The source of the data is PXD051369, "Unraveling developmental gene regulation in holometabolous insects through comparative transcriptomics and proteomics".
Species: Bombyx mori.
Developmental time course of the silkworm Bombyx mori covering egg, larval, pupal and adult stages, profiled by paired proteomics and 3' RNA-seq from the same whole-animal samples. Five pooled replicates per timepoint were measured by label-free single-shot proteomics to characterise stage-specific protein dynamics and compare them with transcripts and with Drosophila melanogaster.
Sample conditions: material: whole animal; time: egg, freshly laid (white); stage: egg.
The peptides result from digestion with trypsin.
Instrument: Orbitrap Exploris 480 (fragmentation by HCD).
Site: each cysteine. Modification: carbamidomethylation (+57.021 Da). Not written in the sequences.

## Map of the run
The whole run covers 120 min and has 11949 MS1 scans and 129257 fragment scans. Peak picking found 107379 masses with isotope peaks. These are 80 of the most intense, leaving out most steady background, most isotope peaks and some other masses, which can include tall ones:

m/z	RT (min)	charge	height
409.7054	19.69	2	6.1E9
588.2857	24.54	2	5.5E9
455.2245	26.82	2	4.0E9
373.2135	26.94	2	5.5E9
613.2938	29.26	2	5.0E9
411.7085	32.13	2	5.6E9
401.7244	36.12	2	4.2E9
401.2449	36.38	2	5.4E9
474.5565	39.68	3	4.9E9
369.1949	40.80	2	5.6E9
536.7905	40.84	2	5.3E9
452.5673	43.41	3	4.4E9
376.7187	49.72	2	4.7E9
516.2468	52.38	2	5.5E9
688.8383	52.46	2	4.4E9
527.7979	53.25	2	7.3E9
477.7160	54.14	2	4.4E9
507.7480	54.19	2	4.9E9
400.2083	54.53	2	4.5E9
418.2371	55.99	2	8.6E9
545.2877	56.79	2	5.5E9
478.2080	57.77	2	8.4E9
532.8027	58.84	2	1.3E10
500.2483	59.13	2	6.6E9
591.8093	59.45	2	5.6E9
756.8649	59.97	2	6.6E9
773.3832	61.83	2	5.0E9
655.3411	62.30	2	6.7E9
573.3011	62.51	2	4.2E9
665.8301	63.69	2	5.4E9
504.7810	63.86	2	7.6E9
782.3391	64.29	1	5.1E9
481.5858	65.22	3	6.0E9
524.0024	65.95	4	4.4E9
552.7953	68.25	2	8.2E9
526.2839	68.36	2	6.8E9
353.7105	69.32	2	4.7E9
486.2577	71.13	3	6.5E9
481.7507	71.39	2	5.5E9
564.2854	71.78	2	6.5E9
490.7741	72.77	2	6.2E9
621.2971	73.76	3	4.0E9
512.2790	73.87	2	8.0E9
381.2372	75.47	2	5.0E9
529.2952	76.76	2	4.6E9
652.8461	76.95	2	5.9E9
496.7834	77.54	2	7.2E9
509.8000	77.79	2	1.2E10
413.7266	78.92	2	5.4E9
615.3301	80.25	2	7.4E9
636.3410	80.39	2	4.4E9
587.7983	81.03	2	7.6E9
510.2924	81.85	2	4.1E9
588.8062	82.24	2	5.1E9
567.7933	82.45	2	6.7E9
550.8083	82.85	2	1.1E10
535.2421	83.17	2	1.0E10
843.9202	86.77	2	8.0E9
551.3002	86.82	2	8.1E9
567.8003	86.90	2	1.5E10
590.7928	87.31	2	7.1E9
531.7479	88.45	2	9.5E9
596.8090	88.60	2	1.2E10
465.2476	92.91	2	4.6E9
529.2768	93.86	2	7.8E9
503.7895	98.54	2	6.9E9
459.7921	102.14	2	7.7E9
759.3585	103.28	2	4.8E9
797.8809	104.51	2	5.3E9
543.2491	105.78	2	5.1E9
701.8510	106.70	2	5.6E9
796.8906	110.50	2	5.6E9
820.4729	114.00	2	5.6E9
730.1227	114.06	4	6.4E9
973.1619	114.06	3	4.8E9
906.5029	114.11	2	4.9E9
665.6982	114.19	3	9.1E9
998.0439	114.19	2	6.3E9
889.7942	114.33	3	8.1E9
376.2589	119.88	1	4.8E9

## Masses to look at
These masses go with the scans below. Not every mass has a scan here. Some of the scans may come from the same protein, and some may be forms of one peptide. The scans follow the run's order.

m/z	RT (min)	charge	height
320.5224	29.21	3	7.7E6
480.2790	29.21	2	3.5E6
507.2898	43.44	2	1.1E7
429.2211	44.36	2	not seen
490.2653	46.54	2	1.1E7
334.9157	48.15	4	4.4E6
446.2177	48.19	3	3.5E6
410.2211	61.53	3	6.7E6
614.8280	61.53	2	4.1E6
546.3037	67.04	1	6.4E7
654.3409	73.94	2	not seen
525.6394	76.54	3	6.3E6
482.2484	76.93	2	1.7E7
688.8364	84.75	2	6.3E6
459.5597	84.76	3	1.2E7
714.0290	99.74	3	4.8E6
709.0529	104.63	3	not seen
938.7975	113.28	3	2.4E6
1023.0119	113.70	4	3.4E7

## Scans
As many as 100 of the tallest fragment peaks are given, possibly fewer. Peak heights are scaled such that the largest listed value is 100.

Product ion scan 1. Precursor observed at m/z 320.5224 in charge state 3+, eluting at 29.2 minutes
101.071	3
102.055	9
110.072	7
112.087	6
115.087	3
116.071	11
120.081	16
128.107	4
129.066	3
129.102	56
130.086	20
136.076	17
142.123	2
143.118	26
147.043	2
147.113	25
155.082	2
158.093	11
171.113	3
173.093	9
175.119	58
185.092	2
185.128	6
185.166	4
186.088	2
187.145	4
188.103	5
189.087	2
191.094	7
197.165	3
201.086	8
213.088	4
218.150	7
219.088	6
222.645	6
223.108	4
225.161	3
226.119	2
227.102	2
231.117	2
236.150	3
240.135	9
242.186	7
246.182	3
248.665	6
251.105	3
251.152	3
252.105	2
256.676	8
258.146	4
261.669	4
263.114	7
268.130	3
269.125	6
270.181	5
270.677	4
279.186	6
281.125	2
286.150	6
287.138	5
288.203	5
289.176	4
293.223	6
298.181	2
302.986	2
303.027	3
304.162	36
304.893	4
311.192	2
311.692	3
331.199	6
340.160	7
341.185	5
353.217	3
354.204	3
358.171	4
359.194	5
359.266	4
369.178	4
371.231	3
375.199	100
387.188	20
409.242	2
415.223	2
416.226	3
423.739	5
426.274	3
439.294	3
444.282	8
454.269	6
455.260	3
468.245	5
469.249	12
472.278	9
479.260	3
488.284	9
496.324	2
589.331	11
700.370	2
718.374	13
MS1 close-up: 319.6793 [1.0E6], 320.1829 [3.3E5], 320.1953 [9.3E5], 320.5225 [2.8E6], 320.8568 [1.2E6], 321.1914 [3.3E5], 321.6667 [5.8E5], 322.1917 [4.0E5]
Assigned peaks: {"175.119": "y1", "304.162": "y2", "375.199": "y3", "188.103": "y3 2+", "488.284": "y4", "589.331": "y5", "718.374": "y6", "423.739": "y7 2+", "242.186": "b2", "371.231": "b3", "472.278": "b4", "158.093": "y1-NH3", "286.150": "y2-H2O", "287.138": "y2-NH3", "358.171": "y3-NH3", "700.370": "y6-H2O", "415.223": "y7-NH3 2+", "225.161": "b2-NH3", "353.217": "b3-H2O", "354.204": "b3-NH3", "454.269": "b4-H2O", "444.282": "a4", "341.185": "int. KET-H2O", "359.194": "int. KET", "102.055": "immonium E", "112.087": "immonium R-NH3"}
Suggested sequence: IKETLAER 99%
From: Dynein heavy chain, cytoplasmic (A0A8R2M4E9)

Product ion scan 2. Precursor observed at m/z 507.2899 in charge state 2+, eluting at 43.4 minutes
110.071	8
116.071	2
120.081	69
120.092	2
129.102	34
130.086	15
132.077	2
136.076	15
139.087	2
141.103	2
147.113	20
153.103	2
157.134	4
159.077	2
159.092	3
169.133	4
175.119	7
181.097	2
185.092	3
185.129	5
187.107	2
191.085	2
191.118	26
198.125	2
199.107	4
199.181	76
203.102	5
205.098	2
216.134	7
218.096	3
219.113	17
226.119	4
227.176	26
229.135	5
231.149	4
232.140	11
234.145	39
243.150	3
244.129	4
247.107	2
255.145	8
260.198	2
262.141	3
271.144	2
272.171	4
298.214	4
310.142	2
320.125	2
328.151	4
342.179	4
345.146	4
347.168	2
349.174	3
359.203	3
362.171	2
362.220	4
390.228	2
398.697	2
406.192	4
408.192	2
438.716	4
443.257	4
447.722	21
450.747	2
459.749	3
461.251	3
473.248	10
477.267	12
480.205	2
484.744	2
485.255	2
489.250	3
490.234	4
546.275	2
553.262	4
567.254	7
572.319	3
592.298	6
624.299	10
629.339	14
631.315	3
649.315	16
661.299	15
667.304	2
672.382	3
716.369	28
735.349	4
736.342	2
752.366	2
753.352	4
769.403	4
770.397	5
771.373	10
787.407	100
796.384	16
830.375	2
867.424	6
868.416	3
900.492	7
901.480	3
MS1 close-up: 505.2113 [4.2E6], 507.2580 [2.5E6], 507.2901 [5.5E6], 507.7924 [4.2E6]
Assigned peaks: {"175.119": "y1", "272.171": "y2", "359.203": "y3", "473.248": "y4", "572.319": "y5", "629.339": "y6", "716.369": "y7", "787.407": "y8", "900.492": "y9", "450.747": "y9 2+", "227.176": "b2", "298.214": "b3", "255.145": "y2-NH3", "342.179": "y3-NH3", "769.403": "y8-H2O", "199.181": "a2", "226.119": "int. SGV-H2O", "244.129": "int. SGV"}
Suggested sequence: LIASGVNSPR 99%
From: Dynein heavy chain, cytoplasmic (A0A8R2M4E9)

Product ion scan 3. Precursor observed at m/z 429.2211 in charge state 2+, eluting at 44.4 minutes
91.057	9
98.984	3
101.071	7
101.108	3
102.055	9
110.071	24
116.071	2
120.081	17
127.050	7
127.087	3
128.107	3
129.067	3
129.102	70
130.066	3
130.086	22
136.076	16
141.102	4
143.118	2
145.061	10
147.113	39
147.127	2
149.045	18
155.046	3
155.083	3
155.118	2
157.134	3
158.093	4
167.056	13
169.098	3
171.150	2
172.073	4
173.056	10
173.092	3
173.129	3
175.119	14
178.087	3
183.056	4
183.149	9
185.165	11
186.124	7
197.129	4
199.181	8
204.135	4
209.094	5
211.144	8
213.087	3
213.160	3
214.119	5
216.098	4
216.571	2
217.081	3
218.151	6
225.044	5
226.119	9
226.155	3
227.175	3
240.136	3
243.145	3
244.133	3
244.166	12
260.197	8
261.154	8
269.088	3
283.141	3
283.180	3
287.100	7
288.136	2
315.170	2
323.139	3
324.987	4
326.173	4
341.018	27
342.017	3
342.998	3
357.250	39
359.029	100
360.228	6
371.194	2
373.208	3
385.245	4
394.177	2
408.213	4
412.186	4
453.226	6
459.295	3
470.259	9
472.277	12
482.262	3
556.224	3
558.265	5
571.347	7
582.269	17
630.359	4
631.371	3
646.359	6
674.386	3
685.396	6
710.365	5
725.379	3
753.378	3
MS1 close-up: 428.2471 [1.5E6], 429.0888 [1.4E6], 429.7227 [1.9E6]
Assigned peaks: {"147.113": "y1", "260.197": "y2", "357.250": "y3", "472.277": "y4", "571.347": "y5", "685.396": "y6", "173.056": "b2", "287.100": "b3", "129.102": "y1-H2O", "130.086": "y1-NH3", "725.379": "y7-NH3", "155.046": "b2-H2O", "269.088": "b3-H2O", "145.061": "a2", "326.173": "int. DPL", "101.108": "immonium K"}
Suggested sequence: DGNVDPLK 99%
From: Dynein heavy chain, cytoplasmic (A0A8R2M4E9)

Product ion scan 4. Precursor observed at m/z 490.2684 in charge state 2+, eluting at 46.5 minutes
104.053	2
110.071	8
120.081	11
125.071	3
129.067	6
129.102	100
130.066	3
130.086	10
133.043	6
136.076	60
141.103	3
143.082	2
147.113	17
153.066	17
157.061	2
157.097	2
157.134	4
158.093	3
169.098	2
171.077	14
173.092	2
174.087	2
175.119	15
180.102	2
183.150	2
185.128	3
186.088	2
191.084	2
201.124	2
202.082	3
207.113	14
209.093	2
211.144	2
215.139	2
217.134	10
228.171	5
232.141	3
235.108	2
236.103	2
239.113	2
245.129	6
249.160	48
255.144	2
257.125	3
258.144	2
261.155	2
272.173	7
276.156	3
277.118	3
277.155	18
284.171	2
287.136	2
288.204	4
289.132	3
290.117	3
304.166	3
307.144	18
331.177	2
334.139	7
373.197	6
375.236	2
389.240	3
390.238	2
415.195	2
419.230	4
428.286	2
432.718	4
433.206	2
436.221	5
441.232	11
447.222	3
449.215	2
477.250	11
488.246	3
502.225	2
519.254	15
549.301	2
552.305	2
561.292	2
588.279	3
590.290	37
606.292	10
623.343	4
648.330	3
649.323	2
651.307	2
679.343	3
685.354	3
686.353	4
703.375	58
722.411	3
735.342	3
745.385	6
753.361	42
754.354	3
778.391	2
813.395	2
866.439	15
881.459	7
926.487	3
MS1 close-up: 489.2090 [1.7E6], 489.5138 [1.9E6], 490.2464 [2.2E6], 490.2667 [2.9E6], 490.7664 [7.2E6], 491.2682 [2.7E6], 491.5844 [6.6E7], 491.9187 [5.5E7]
Assigned peaks: {"175.119": "y1", "304.166": "y2", "519.254": "y4", "590.290": "y5", "703.375": "y6", "866.439": "y7", "277.155": "b2", "390.238": "b3", "158.093": "y1-NH3", "287.136": "y2-NH3", "415.195": "y3-NH3", "502.225": "y4-NH3", "686.353": "y6-NH3", "249.160": "a2", "136.076": "immonium Y"}
Suggested sequence: LYLASQER 90%
From: Dynein heavy chain, cytoplasmic (A0A8R2M4E9)
Probable co-eluting peptide: VKFEGLCK (2+), giving y1 147.113, b2 228.171, y2 307.144, y4 477.250, y5 606.292, y6 753.361, y7 881.459

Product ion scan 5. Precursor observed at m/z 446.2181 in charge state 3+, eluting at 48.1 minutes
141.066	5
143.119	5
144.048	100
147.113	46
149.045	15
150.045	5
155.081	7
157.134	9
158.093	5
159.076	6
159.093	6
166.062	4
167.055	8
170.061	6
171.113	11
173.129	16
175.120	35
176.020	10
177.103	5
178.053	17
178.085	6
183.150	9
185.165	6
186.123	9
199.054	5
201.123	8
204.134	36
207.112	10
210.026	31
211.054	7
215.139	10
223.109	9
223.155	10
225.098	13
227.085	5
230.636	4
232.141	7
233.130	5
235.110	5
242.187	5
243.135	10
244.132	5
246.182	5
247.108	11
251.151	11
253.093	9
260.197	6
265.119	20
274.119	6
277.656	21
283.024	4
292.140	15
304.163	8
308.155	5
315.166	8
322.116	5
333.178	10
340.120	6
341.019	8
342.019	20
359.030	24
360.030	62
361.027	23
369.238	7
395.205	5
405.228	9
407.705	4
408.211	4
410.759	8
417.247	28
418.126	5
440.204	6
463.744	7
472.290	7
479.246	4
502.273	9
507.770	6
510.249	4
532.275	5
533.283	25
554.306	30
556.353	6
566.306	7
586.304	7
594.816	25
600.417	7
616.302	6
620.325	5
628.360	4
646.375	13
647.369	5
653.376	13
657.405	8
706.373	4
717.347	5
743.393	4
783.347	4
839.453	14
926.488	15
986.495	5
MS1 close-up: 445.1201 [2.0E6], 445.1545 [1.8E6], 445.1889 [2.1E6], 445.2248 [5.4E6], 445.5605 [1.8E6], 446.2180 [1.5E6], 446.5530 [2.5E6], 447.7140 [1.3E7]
Assigned peaks: {"175.120": "y1", "304.163": "y2", "417.247": "y3", "554.306": "y4", "277.656": "y4 2+", "653.376": "y5", "839.453": "y6", "926.488": "y7", "463.744": "y7 2+", "532.275": "y8 2+", "159.076": "b2", "783.347": "b7", "158.093": "y1-NH3", "141.066": "b2-H2O", "159.093": "immonium W"}
Suggested sequence: ASDHSWVHLER 99%
From: Dynein heavy chain, cytoplasmic (A0A8R2M4E9)

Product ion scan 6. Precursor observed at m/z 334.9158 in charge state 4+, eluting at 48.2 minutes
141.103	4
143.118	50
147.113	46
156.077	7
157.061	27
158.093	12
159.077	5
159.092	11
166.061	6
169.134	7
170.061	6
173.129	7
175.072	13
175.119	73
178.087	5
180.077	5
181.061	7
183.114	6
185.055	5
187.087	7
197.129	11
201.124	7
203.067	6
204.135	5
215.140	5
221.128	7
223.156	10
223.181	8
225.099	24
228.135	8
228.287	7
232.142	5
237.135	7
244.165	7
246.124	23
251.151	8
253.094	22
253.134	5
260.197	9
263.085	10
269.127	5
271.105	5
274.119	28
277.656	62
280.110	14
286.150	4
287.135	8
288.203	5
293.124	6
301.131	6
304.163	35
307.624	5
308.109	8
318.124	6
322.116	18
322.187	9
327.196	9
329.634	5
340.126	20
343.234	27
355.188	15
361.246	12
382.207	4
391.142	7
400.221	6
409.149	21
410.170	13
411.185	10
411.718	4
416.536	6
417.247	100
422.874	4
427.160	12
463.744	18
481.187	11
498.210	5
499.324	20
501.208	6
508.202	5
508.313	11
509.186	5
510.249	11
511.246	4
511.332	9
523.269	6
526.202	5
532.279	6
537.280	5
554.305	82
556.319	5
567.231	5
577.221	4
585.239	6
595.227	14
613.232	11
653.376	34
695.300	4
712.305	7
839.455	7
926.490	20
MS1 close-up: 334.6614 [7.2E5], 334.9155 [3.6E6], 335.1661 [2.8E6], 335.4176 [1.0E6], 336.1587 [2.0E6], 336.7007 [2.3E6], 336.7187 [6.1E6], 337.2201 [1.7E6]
The same neutral mass as scan 5, in a different charge state and at about the same time. Shared peaks include scan 5's y3, y4, y4 2+, y5, y6, y7, y7 2+ and y8 2+.
Assigned peaks: {"175.119": "y1", "304.163": "y2", "417.247": "y3", "554.305": "y4", "277.656": "y4 2+", "653.376": "y5", "327.196": "y5 2+", "839.455": "y6", "926.490": "y7", "463.744": "y7 2+", "532.279": "y8 2+", "355.188": "y8 3+", "159.077": "b2", "158.093": "y1-NH3", "286.150": "y2-H2O", "287.135": "y2-NH3", "400.221": "y3-NH3", "537.280": "y4-NH3", "411.718": "y6-NH3 2+", "523.269": "y8-H2O 2+", "322.116": "int. SDH-H2O", "340.126": "int. SDH", "427.160": "int. SDHS", "510.249": "int. HSWV", "159.092": "immonium W"}
Suggested sequence: ASDHSWVHLER 99%
From: Dynein heavy chain, cytoplasmic (A0A8R2M4E9)

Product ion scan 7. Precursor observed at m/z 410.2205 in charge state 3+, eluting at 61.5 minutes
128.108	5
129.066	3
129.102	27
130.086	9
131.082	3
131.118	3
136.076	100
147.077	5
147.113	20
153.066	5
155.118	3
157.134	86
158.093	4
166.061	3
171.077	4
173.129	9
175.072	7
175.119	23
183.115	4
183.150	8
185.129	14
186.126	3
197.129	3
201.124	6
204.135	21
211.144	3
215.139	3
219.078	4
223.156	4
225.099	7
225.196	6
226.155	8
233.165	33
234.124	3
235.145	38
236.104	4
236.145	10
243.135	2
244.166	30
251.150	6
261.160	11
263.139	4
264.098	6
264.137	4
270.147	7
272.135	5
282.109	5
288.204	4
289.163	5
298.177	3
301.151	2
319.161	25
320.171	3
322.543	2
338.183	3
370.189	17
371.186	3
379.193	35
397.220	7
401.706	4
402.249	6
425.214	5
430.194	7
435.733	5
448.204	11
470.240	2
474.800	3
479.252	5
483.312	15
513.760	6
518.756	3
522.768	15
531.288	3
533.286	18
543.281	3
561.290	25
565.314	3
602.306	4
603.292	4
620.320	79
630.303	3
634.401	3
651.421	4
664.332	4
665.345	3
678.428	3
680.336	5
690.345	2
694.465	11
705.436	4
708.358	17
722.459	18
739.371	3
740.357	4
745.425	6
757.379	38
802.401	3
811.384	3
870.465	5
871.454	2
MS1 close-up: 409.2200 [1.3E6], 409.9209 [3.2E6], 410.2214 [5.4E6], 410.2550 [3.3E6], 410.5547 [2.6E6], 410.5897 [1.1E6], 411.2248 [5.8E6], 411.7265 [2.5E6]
Assigned peaks: {"175.119": "y1", "289.163": "y2", "402.249": "y3", "533.286": "y4", "620.320": "y5", "757.379": "y6", "379.193": "y6 2+", "870.465": "y7", "435.733": "y7 2+", "479.252": "y8 2+", "522.768": "y9 2+", "185.129": "b2", "158.093": "y1-NH3", "272.135": "y2-NH3", "602.306": "y5-H2O", "603.292": "y5-NH3", "739.371": "y6-H2O", "740.357": "y6-NH3", "370.189": "y6-H2O 2+", "513.760": "y9-H2O 2+", "157.134": "a2", "244.166": "a3", "320.171": "int. SLH-H2O", "338.183": "int. SLH", "425.214": "int. SSLH"}
Suggested sequence: ALSSLHSMLNR 99%
From: Dynein heavy chain, cytoplasmic (A0A8R2M4E9)

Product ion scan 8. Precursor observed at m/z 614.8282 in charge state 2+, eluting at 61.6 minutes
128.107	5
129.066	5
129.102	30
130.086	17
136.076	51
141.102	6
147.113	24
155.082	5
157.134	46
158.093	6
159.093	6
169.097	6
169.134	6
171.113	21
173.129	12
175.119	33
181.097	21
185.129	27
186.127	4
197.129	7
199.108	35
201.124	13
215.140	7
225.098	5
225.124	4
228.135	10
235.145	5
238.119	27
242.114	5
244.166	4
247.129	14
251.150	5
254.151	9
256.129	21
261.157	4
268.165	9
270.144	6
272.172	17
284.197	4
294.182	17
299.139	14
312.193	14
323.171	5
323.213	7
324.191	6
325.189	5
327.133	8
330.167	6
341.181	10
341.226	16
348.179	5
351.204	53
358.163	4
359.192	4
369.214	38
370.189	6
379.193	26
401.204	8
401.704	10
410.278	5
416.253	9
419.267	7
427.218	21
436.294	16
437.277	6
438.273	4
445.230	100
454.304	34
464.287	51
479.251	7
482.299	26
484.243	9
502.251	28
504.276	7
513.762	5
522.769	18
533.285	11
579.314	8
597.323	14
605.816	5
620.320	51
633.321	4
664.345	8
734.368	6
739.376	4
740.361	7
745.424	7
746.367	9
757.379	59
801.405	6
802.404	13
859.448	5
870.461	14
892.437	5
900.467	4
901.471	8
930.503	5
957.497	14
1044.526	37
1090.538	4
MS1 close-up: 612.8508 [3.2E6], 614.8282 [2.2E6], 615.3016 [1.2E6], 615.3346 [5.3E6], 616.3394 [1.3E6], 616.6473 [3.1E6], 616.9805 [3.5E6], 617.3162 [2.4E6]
The same neutral mass as scan 7, in a different charge state and at about the same time. Shared peaks include scan 7's y1, y4, y5, y6, y6 2+, y7, y8 2+ and y9 2+.
Assigned peaks: {"175.119": "y1", "533.285": "y4", "620.320": "y5", "757.379": "y6", "379.193": "y6 2+", "870.461": "y7", "957.497": "y8", "479.251": "y8 2+", "1044.526": "y9", "522.769": "y9 2+", "579.314": "y10 2+", "185.129": "b2", "359.192": "b4", "158.093": "y1-NH3", "370.189": "y6-H2O 2+", "427.218": "y7-NH3 2+", "513.762": "y9-H2O 2+", "254.151": "b3-H2O", "341.181": "b4-H2O", "157.134": "a2", "244.166": "a3"}
Suggested sequence: ALSSLHSMLNR 99%
From: Dynein heavy chain, cytoplasmic (A0A8R2M4E9)

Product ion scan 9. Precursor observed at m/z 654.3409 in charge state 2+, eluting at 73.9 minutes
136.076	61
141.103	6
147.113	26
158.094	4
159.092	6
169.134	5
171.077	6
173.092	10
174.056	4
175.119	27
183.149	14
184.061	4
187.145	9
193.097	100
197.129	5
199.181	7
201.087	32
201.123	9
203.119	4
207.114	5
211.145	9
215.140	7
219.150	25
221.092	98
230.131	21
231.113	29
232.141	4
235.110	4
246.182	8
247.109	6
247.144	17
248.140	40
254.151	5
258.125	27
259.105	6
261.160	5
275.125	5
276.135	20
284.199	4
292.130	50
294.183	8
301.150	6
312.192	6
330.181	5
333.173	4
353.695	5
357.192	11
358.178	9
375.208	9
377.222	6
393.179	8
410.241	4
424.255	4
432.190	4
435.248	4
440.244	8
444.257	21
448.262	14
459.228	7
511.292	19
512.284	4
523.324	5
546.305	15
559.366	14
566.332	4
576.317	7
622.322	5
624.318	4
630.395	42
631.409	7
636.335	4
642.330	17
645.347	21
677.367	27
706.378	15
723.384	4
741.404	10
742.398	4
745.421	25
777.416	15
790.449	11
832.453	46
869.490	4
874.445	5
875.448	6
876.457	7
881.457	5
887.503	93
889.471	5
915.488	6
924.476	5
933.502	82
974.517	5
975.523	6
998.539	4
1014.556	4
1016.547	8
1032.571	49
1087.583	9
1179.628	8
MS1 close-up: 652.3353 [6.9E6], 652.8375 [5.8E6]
Assigned peaks: {"147.113": "y1", "246.182": "y2", "377.222": "y3", "448.262": "y4", "576.317": "y5", "677.367": "y6", "790.449": "y7", "887.503": "y8", "444.257": "y8 2+", "1016.547": "y9", "1087.583": "y10", "221.092": "b2", "292.130": "b3", "330.181": "y6-H2O 2+", "869.490": "y8-H2O", "435.248": "y8-H2O 2+", "998.539": "y9-H2O", "193.097": "a2", "294.183": "int. PLT-H2O", "301.150": "int. TQA", "312.192": "int. PLT", "432.190": "int. TQAM", "511.292": "int. PLTQA", "642.330": "int. PLTQAM", "136.076": "immonium Y"}
Suggested sequence: GYAEPLTQAMVK 90%
From: Dynein heavy chain, cytoplasmic (A0A8R2M4E9)
Probable co-eluting peptide: QFVTSDAGTIIR (2+), giving y1 175.119, b2 276.135, y6 630.395, y7 745.421, y8 832.453, y9 933.502, y10 1032.571

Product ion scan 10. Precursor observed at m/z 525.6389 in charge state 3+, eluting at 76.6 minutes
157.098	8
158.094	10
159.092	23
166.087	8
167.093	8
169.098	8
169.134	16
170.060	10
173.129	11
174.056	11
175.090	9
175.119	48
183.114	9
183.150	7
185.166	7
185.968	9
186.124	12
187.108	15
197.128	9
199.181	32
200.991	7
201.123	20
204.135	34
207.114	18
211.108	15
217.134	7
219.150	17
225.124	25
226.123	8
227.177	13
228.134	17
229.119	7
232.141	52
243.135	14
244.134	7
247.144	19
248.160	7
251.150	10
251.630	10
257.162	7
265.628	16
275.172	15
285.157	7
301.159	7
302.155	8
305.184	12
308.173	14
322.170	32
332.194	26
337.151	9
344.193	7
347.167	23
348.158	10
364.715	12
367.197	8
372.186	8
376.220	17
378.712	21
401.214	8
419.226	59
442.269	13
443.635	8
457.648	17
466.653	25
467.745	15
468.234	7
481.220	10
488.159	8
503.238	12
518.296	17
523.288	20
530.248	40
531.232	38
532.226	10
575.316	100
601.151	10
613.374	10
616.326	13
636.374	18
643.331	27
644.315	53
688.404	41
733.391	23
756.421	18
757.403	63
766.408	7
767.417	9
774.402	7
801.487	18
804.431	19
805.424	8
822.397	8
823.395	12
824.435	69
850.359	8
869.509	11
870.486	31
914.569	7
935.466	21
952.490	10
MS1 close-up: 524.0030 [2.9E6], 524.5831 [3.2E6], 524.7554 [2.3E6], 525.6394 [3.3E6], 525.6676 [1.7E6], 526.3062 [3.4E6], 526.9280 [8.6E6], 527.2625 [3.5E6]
Assigned peaks: {"204.135": "y2", "275.172": "y3", "332.194": "y4", "419.226": "y5", "518.296": "y6", "575.316": "y7", "688.404": "y8", "801.487": "y9", "914.569": "y10", "186.124": "y2-H2O", "187.108": "y2-NH3", "257.162": "y3-H2O", "401.214": "y5-H2O", "337.151": "b3-NH3", "530.248": "b5-H2O", "531.232": "b5-NH3", "265.628": "b5-H2O 2+", "643.331": "b6-H2O", "644.315": "b6-NH3", "322.170": "b6-H2O 2+", "756.421": "b7-H2O", "757.403": "b7-NH3", "378.712": "b7-H2O 2+", "869.509": "b8-H2O", "870.486": "b8-NH3", "308.173": "int. GHL"}
Suggested sequence: QPQGHLLLIGVSGAGK 99%
From: Dynein heavy chain, cytoplasmic (A0A8R2M4E9)

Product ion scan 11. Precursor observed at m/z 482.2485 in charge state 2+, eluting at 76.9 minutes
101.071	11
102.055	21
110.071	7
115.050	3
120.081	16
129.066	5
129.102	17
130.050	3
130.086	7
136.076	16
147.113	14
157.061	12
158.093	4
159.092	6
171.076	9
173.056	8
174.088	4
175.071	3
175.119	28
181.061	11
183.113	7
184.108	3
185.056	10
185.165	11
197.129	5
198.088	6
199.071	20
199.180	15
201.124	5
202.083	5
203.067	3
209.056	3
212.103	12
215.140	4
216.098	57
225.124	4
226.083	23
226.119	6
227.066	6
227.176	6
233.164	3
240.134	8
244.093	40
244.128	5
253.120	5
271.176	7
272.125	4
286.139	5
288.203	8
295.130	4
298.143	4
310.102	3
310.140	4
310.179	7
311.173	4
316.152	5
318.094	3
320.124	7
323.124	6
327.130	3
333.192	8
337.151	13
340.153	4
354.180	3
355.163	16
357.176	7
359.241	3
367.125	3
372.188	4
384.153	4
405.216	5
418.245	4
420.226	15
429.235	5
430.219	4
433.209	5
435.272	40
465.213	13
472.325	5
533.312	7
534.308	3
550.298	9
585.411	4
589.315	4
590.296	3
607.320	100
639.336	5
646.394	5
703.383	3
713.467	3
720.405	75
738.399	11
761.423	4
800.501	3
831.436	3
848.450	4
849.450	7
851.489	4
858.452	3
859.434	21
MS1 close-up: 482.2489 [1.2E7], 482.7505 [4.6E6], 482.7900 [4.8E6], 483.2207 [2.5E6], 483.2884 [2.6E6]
Assigned peaks: {"175.119": "y1", "288.203": "y2", "435.272": "y3", "550.298": "y4", "607.320": "y5", "720.405": "y6", "849.450": "y7", "244.093": "b2", "357.176": "b3", "158.093": "y1-NH3", "271.176": "y2-NH3", "418.245": "y3-NH3", "589.315": "y5-H2O", "590.296": "y5-NH3", "703.383": "y6-NH3", "831.436": "y7-H2O", "226.083": "b2-H2O", "227.066": "b2-NH3", "340.153": "b3-NH3", "216.098": "a2", "173.056": "int. GD", "286.139": "int. LGD", "320.124": "int. GDF", "433.209": "int. LGDF", "102.055": "immonium E", "120.081": "immonium F"}
Suggested sequence: NELGDFIR 99%
From: Dynein heavy chain, cytoplasmic (A0A8R2M4E9)
Probable co-eluting peptide: NSDLISWK (2+), giving y1 147.113, b2 202.083, y2 333.192, y3 420.226, y4 533.312, y5 646.394, y6 761.423, y7 848.450

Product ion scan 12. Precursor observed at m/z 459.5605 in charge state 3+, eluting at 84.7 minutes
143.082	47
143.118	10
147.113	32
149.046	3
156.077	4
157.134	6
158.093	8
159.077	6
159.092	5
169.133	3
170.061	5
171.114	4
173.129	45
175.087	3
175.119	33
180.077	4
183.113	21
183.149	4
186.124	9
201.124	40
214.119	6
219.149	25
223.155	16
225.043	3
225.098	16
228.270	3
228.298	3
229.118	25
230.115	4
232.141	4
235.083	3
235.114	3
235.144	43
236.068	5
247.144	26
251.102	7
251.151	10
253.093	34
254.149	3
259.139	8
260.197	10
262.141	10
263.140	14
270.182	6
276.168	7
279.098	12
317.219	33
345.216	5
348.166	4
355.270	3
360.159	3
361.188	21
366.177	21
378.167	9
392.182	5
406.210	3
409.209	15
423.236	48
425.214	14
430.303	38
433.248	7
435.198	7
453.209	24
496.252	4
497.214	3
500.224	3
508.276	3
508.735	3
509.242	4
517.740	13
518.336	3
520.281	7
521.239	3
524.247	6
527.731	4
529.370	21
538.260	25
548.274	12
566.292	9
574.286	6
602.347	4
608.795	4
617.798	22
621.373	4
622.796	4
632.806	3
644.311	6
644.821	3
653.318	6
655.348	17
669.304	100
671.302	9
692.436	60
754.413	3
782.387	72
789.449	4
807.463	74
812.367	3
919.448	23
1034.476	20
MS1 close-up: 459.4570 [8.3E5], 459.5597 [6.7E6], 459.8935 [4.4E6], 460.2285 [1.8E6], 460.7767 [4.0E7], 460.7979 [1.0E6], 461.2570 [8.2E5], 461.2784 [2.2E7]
Assigned peaks: {"175.119": "y1", "276.168": "y2", "423.236": "y3", "538.260": "y4", "669.304": "y5", "782.387": "y6", "919.448": "y7", "1034.476": "y8", "517.740": "y8 2+", "574.286": "y9 2+", "617.798": "y10 2+", "653.318": "y11 2+", "143.082": "b2", "230.115": "b3", "158.093": "y1-NH3", "259.139": "y2-NH3", "406.210": "y3-NH3", "521.239": "y4-NH3", "508.735": "y8-H2O 2+", "608.795": "y10-H2O 2+", "644.311": "y11-H2O 2+", "360.159": "int. IMD", "366.177": "int. LDH", "453.209": "int. SLDH"}
Suggested sequence: AASLDHIMDFTR 99%
From: Dynein heavy chain, cytoplasmic (A0A8R2M4E9)

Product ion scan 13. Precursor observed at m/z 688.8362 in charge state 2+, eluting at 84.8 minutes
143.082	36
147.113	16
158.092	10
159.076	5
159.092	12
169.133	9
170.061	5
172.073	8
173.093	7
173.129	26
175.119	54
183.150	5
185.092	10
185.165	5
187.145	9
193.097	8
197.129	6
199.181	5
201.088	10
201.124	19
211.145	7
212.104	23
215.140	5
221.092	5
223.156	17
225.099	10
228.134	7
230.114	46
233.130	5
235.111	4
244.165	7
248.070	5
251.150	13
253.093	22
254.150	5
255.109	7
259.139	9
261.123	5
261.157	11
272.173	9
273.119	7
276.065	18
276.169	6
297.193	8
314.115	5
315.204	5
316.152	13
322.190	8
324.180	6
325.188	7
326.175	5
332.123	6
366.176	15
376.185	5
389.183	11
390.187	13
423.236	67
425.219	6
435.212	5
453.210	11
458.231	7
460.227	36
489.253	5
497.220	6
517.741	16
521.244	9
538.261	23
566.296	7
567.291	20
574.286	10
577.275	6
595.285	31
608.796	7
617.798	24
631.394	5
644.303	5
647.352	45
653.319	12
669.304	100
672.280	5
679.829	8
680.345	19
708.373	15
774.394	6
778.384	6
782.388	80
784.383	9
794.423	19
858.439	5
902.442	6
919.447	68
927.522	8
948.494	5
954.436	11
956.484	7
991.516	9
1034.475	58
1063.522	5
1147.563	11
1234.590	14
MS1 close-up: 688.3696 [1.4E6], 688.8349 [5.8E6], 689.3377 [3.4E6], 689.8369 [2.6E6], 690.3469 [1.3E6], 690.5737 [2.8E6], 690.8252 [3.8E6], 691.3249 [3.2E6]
The same neutral mass as scan 12, in a different charge state and at about the same time. Shared peaks include scan 12's y5, y6, y7, y8, y8 2+, y9 2+, y10 2+ and y11 2+.
Assigned peaks: {"175.119": "y1", "276.169": "y2", "423.236": "y3", "538.261": "y4", "669.304": "y5", "782.388": "y6", "919.447": "y7", "460.227": "y7 2+", "1034.475": "y8", "517.741": "y8 2+", "1147.563": "y9", "574.286": "y9 2+", "1234.590": "y10", "617.798": "y10 2+", "653.319": "y11 2+", "143.082": "b2", "230.114": "b3", "595.285": "b6", "708.373": "b7", "954.436": "b9", "158.092": "y1-NH3", "259.139": "y2-NH3", "608.796": "y10-H2O 2+", "212.104": "b3-H2O", "325.188": "b4-H2O", "577.275": "b6-H2O", "567.291": "a6", "679.829": "precursor-H2O 2+", "159.076": "int. AS", "173.129": "int. SL-CO", "201.124": "int. SL", "223.156": "int. HI-CO", "225.099": "int. DH-CO", "251.150": "int. HI", "253.093": "int. DH", "316.152": "int. SLD", "366.176": "int. LDH", "453.210": "int. SLDH", "497.220": "int. DHIM"}
Suggested sequence: AASLDHIMDFTR 99%
From: Dynein heavy chain, cytoplasmic (A0A8R2M4E9)

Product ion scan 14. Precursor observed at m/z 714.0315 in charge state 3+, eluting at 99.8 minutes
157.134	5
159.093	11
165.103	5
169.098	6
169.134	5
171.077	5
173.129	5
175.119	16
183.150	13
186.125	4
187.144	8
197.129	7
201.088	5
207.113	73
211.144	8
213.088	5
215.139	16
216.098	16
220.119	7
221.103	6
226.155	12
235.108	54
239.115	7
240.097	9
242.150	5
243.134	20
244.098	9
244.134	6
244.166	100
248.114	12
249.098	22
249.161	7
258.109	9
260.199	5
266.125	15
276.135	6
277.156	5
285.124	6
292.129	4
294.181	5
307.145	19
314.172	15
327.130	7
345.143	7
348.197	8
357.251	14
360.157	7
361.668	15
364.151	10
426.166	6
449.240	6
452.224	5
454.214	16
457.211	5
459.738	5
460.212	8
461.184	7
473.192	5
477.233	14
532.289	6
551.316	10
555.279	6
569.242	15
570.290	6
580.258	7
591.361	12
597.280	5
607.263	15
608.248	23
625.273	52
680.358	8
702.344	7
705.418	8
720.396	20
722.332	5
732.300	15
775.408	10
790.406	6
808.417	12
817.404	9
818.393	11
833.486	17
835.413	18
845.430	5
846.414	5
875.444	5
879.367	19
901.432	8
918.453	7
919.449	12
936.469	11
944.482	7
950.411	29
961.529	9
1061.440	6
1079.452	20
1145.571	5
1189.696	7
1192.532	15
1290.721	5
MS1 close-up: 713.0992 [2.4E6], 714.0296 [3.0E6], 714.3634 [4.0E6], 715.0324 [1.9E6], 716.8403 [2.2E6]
Assigned peaks: {"244.166": "y2", "357.251": "y3", "591.361": "y5", "720.396": "y6", "833.486": "y7", "961.529": "y8", "266.125": "b2", "625.273": "b5", "722.332": "b6", "361.668": "b6 2+", "835.413": "b7", "936.469": "b8", "226.155": "y2-H2O", "248.114": "b2-H2O", "249.098": "b2-NH3", "461.184": "b4-NH3", "607.263": "b5-H2O", "608.248": "b5-NH3", "817.404": "b7-H2O", "818.393": "b7-NH3", "918.453": "b8-H2O", "460.212": "b8-NH3 2+", "702.344": "b12-NH3 2+", "597.280": "a5", "314.172": "int. LEA", "327.130": "int. TNE-H2O", "345.143": "int. TNE", "360.157": "int. PDF", "364.151": "int. EAY", "457.211": "int. PDFP", "477.233": "int. LEAY", "555.279": "int. PITNE"}
Suggested sequence: QHPDFPITNEQLEAYIPK 99%
From: Dynein heavy chain, cytoplasmic (A0A8R2M4E9)

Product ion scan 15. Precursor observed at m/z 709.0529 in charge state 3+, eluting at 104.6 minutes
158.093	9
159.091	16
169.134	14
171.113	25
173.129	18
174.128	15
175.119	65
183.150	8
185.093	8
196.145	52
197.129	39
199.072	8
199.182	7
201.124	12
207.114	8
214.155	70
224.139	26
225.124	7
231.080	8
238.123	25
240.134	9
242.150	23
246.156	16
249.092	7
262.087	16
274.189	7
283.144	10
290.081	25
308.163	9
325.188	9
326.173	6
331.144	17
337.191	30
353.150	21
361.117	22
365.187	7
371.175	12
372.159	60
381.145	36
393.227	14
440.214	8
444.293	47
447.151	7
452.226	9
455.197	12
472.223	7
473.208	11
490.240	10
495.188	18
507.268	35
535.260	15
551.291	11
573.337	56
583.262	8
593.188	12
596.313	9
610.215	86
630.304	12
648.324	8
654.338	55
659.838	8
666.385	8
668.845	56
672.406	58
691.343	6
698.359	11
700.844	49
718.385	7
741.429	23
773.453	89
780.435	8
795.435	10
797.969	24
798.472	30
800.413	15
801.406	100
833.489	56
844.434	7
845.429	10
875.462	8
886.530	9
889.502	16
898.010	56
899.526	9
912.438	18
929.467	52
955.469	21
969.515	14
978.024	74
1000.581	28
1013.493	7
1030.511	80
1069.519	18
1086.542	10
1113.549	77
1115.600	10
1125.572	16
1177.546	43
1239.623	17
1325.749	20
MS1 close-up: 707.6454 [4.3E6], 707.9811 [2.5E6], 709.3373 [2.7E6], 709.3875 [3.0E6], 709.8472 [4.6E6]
Assigned peaks: {"175.119": "y1", "274.189": "y2", "444.293": "y4", "573.337": "y5", "672.406": "y6", "773.453": "y7", "886.530": "y8", "1000.581": "y9", "1115.600": "y10", "1325.749": "y12", "741.429": "y13 2+", "797.969": "y14 2+", "833.489": "y15 2+", "898.010": "y16 2+", "978.024": "y17 2+", "171.113": "b2", "331.144": "b3", "800.413": "b7", "1125.572": "b10", "1239.623": "b11", "158.093": "y1-NH3", "889.502": "y16-NH3 2+", "969.515": "y17-NH3 2+", "326.173": "int. PLD", "361.117": "int. CEA", "440.214": "int. PLDN", "798.472": "y14 2+ 13C"}
Suggested sequence: GICEAIRPLDNLTVEGLVR 99%
From: Dynein heavy chain, cytoplasmic (A0A8R2M4E9)
Probable co-eluting peptide: QIM(ox)TQFFNFAR (2+), giving b2 242.150, y2 246.156, y3 393.227, y4 507.268, y5 654.338, y6 801.406, y7 929.467, y8 1030.511, y9 1177.546

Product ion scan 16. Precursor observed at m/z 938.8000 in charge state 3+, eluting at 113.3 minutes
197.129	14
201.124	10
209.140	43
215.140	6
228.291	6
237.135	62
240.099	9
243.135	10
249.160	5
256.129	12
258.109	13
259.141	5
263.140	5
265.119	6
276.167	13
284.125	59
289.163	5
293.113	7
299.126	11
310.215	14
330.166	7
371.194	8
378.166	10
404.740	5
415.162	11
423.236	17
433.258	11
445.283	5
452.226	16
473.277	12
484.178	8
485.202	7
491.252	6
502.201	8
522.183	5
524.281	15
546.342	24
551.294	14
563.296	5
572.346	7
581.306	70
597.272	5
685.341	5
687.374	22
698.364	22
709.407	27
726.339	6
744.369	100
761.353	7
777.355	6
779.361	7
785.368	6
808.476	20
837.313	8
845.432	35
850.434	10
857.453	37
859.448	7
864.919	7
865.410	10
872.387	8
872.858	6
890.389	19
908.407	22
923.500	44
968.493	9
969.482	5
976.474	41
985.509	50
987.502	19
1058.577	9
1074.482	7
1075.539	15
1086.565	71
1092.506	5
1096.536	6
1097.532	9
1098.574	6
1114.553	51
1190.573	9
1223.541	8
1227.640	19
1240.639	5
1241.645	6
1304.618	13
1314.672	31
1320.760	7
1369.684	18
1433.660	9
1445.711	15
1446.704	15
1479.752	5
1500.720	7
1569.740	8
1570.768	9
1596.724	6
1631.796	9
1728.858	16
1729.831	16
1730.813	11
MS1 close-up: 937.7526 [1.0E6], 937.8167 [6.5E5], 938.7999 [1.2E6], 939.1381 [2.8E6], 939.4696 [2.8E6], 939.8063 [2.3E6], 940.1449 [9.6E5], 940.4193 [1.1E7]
Assigned peaks: {"276.167": "y2", "423.236": "y3", "524.281": "y4", "581.306": "y5", "744.369": "y6", "857.453": "y7", "985.509": "y8", "1114.553": "y9", "1227.640": "y10", "1314.672": "y11", "1445.711": "y12", "864.919": "y15 2+", "237.135": "b2", "433.258": "b4", "546.342": "b5", "709.407": "b6", "808.476": "b7", "404.740": "b7 2+", "923.500": "b8", "1086.565": "b9", "1240.639": "b11", "1369.684": "b12", "685.341": "b12 2+", "1500.720": "b13", "259.141": "y2-NH3", "563.296": "y5-H2O", "968.493": "y8-NH3", "1096.536": "y9-H2O", "1097.532": "y9-NH3", "779.361": "y13-NH3 2+", "1569.740": "b14-H2O", "785.368": "b14-H2O 2+", "209.140": "a2", "197.129": "int. VP", "201.124": "int. SL", "215.140": "int. LE-CO", "240.099": "int. EQ-H2O", "243.135": "int. LE", "258.109": "int. EQ", "263.140": "int. YV", "284.125": "int. PGE", "310.215": "int. PVI", "330.166": "int. SLE", "371.194": "int. LEQ", "378.166": "int. YVD", "415.162": "int. PGEM", "473.277": "int. PVIY", "491.252": "int. IYVD", "502.201": "int. PGEMS", "572.346": "int. PVIYV", "687.374": "int. PVIYVD", "1241.645": "b11 13C", "1446.704": "y12 13C"}
Suggested sequence: HVPVIYVDYPGEMSLEQIYGTFTR 99%
From: Dynein heavy chain, cytoplasmic (A0A8R2M4E9)

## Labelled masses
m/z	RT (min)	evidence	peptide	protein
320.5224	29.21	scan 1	IKETLAER	Dynein heavy chain, cytoplasmic (A0A8R2M4E9)
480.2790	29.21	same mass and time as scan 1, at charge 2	IKETLAER	Dynein heavy chain, cytoplasmic (A0A8R2M4E9)
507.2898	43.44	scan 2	LIASGVNSPR	Dynein heavy chain, cytoplasmic (A0A8R2M4E9)
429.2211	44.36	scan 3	DGNVDPLK	Dynein heavy chain, cytoplasmic (A0A8R2M4E9)
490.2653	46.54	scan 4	LYLASQER	Dynein heavy chain, cytoplasmic (A0A8R2M4E9)
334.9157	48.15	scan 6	ASDHSWVHLER	Dynein heavy chain, cytoplasmic (A0A8R2M4E9)
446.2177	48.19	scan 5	ASDHSWVHLER	Dynein heavy chain, cytoplasmic (A0A8R2M4E9)
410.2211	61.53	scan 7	ALSSLHSMLNR	Dynein heavy chain, cytoplasmic (A0A8R2M4E9)
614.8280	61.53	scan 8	ALSSLHSMLNR	Dynein heavy chain, cytoplasmic (A0A8R2M4E9)
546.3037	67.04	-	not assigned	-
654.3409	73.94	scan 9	GYAEPLTQAMVK	Dynein heavy chain, cytoplasmic (A0A8R2M4E9)
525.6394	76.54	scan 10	QPQGHLLLIGVSGAGK	Dynein heavy chain, cytoplasmic (A0A8R2M4E9)
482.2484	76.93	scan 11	NELGDFIR	Dynein heavy chain, cytoplasmic (A0A8R2M4E9)
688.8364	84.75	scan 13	AASLDHIMDFTR	Dynein heavy chain, cytoplasmic (A0A8R2M4E9)
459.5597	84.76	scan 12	AASLDHIMDFTR	Dynein heavy chain, cytoplasmic (A0A8R2M4E9)
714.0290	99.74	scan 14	QHPDFPITNEQLEAYIPK	Dynein heavy chain, cytoplasmic (A0A8R2M4E9)
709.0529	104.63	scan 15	GICEAIRPLDNLTVEGLVR	Dynein heavy chain, cytoplasmic (A0A8R2M4E9)
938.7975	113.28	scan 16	HVPVIYVDYPGEMSLEQIYGTFTR	Dynein heavy chain, cytoplasmic (A0A8R2M4E9)
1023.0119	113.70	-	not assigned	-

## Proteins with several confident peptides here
- Scans 1, 2, 3, 4, 5, 6, 7, 8, 9, 10, 11, 12, 13, 14, 15 and 16: 13 peptides of Dynein heavy chain, cytoplasmic (A0A8R2M4E9). These scans cover residues 1729-1736, 1820-1829, 2104-2111, 2456-2467, 2470-2480, 2491-2508, 2528-2535, 2712-2722, 2747-2770, 2781-2800, 2822-2840 and 2945-2960 of its 4673 residues.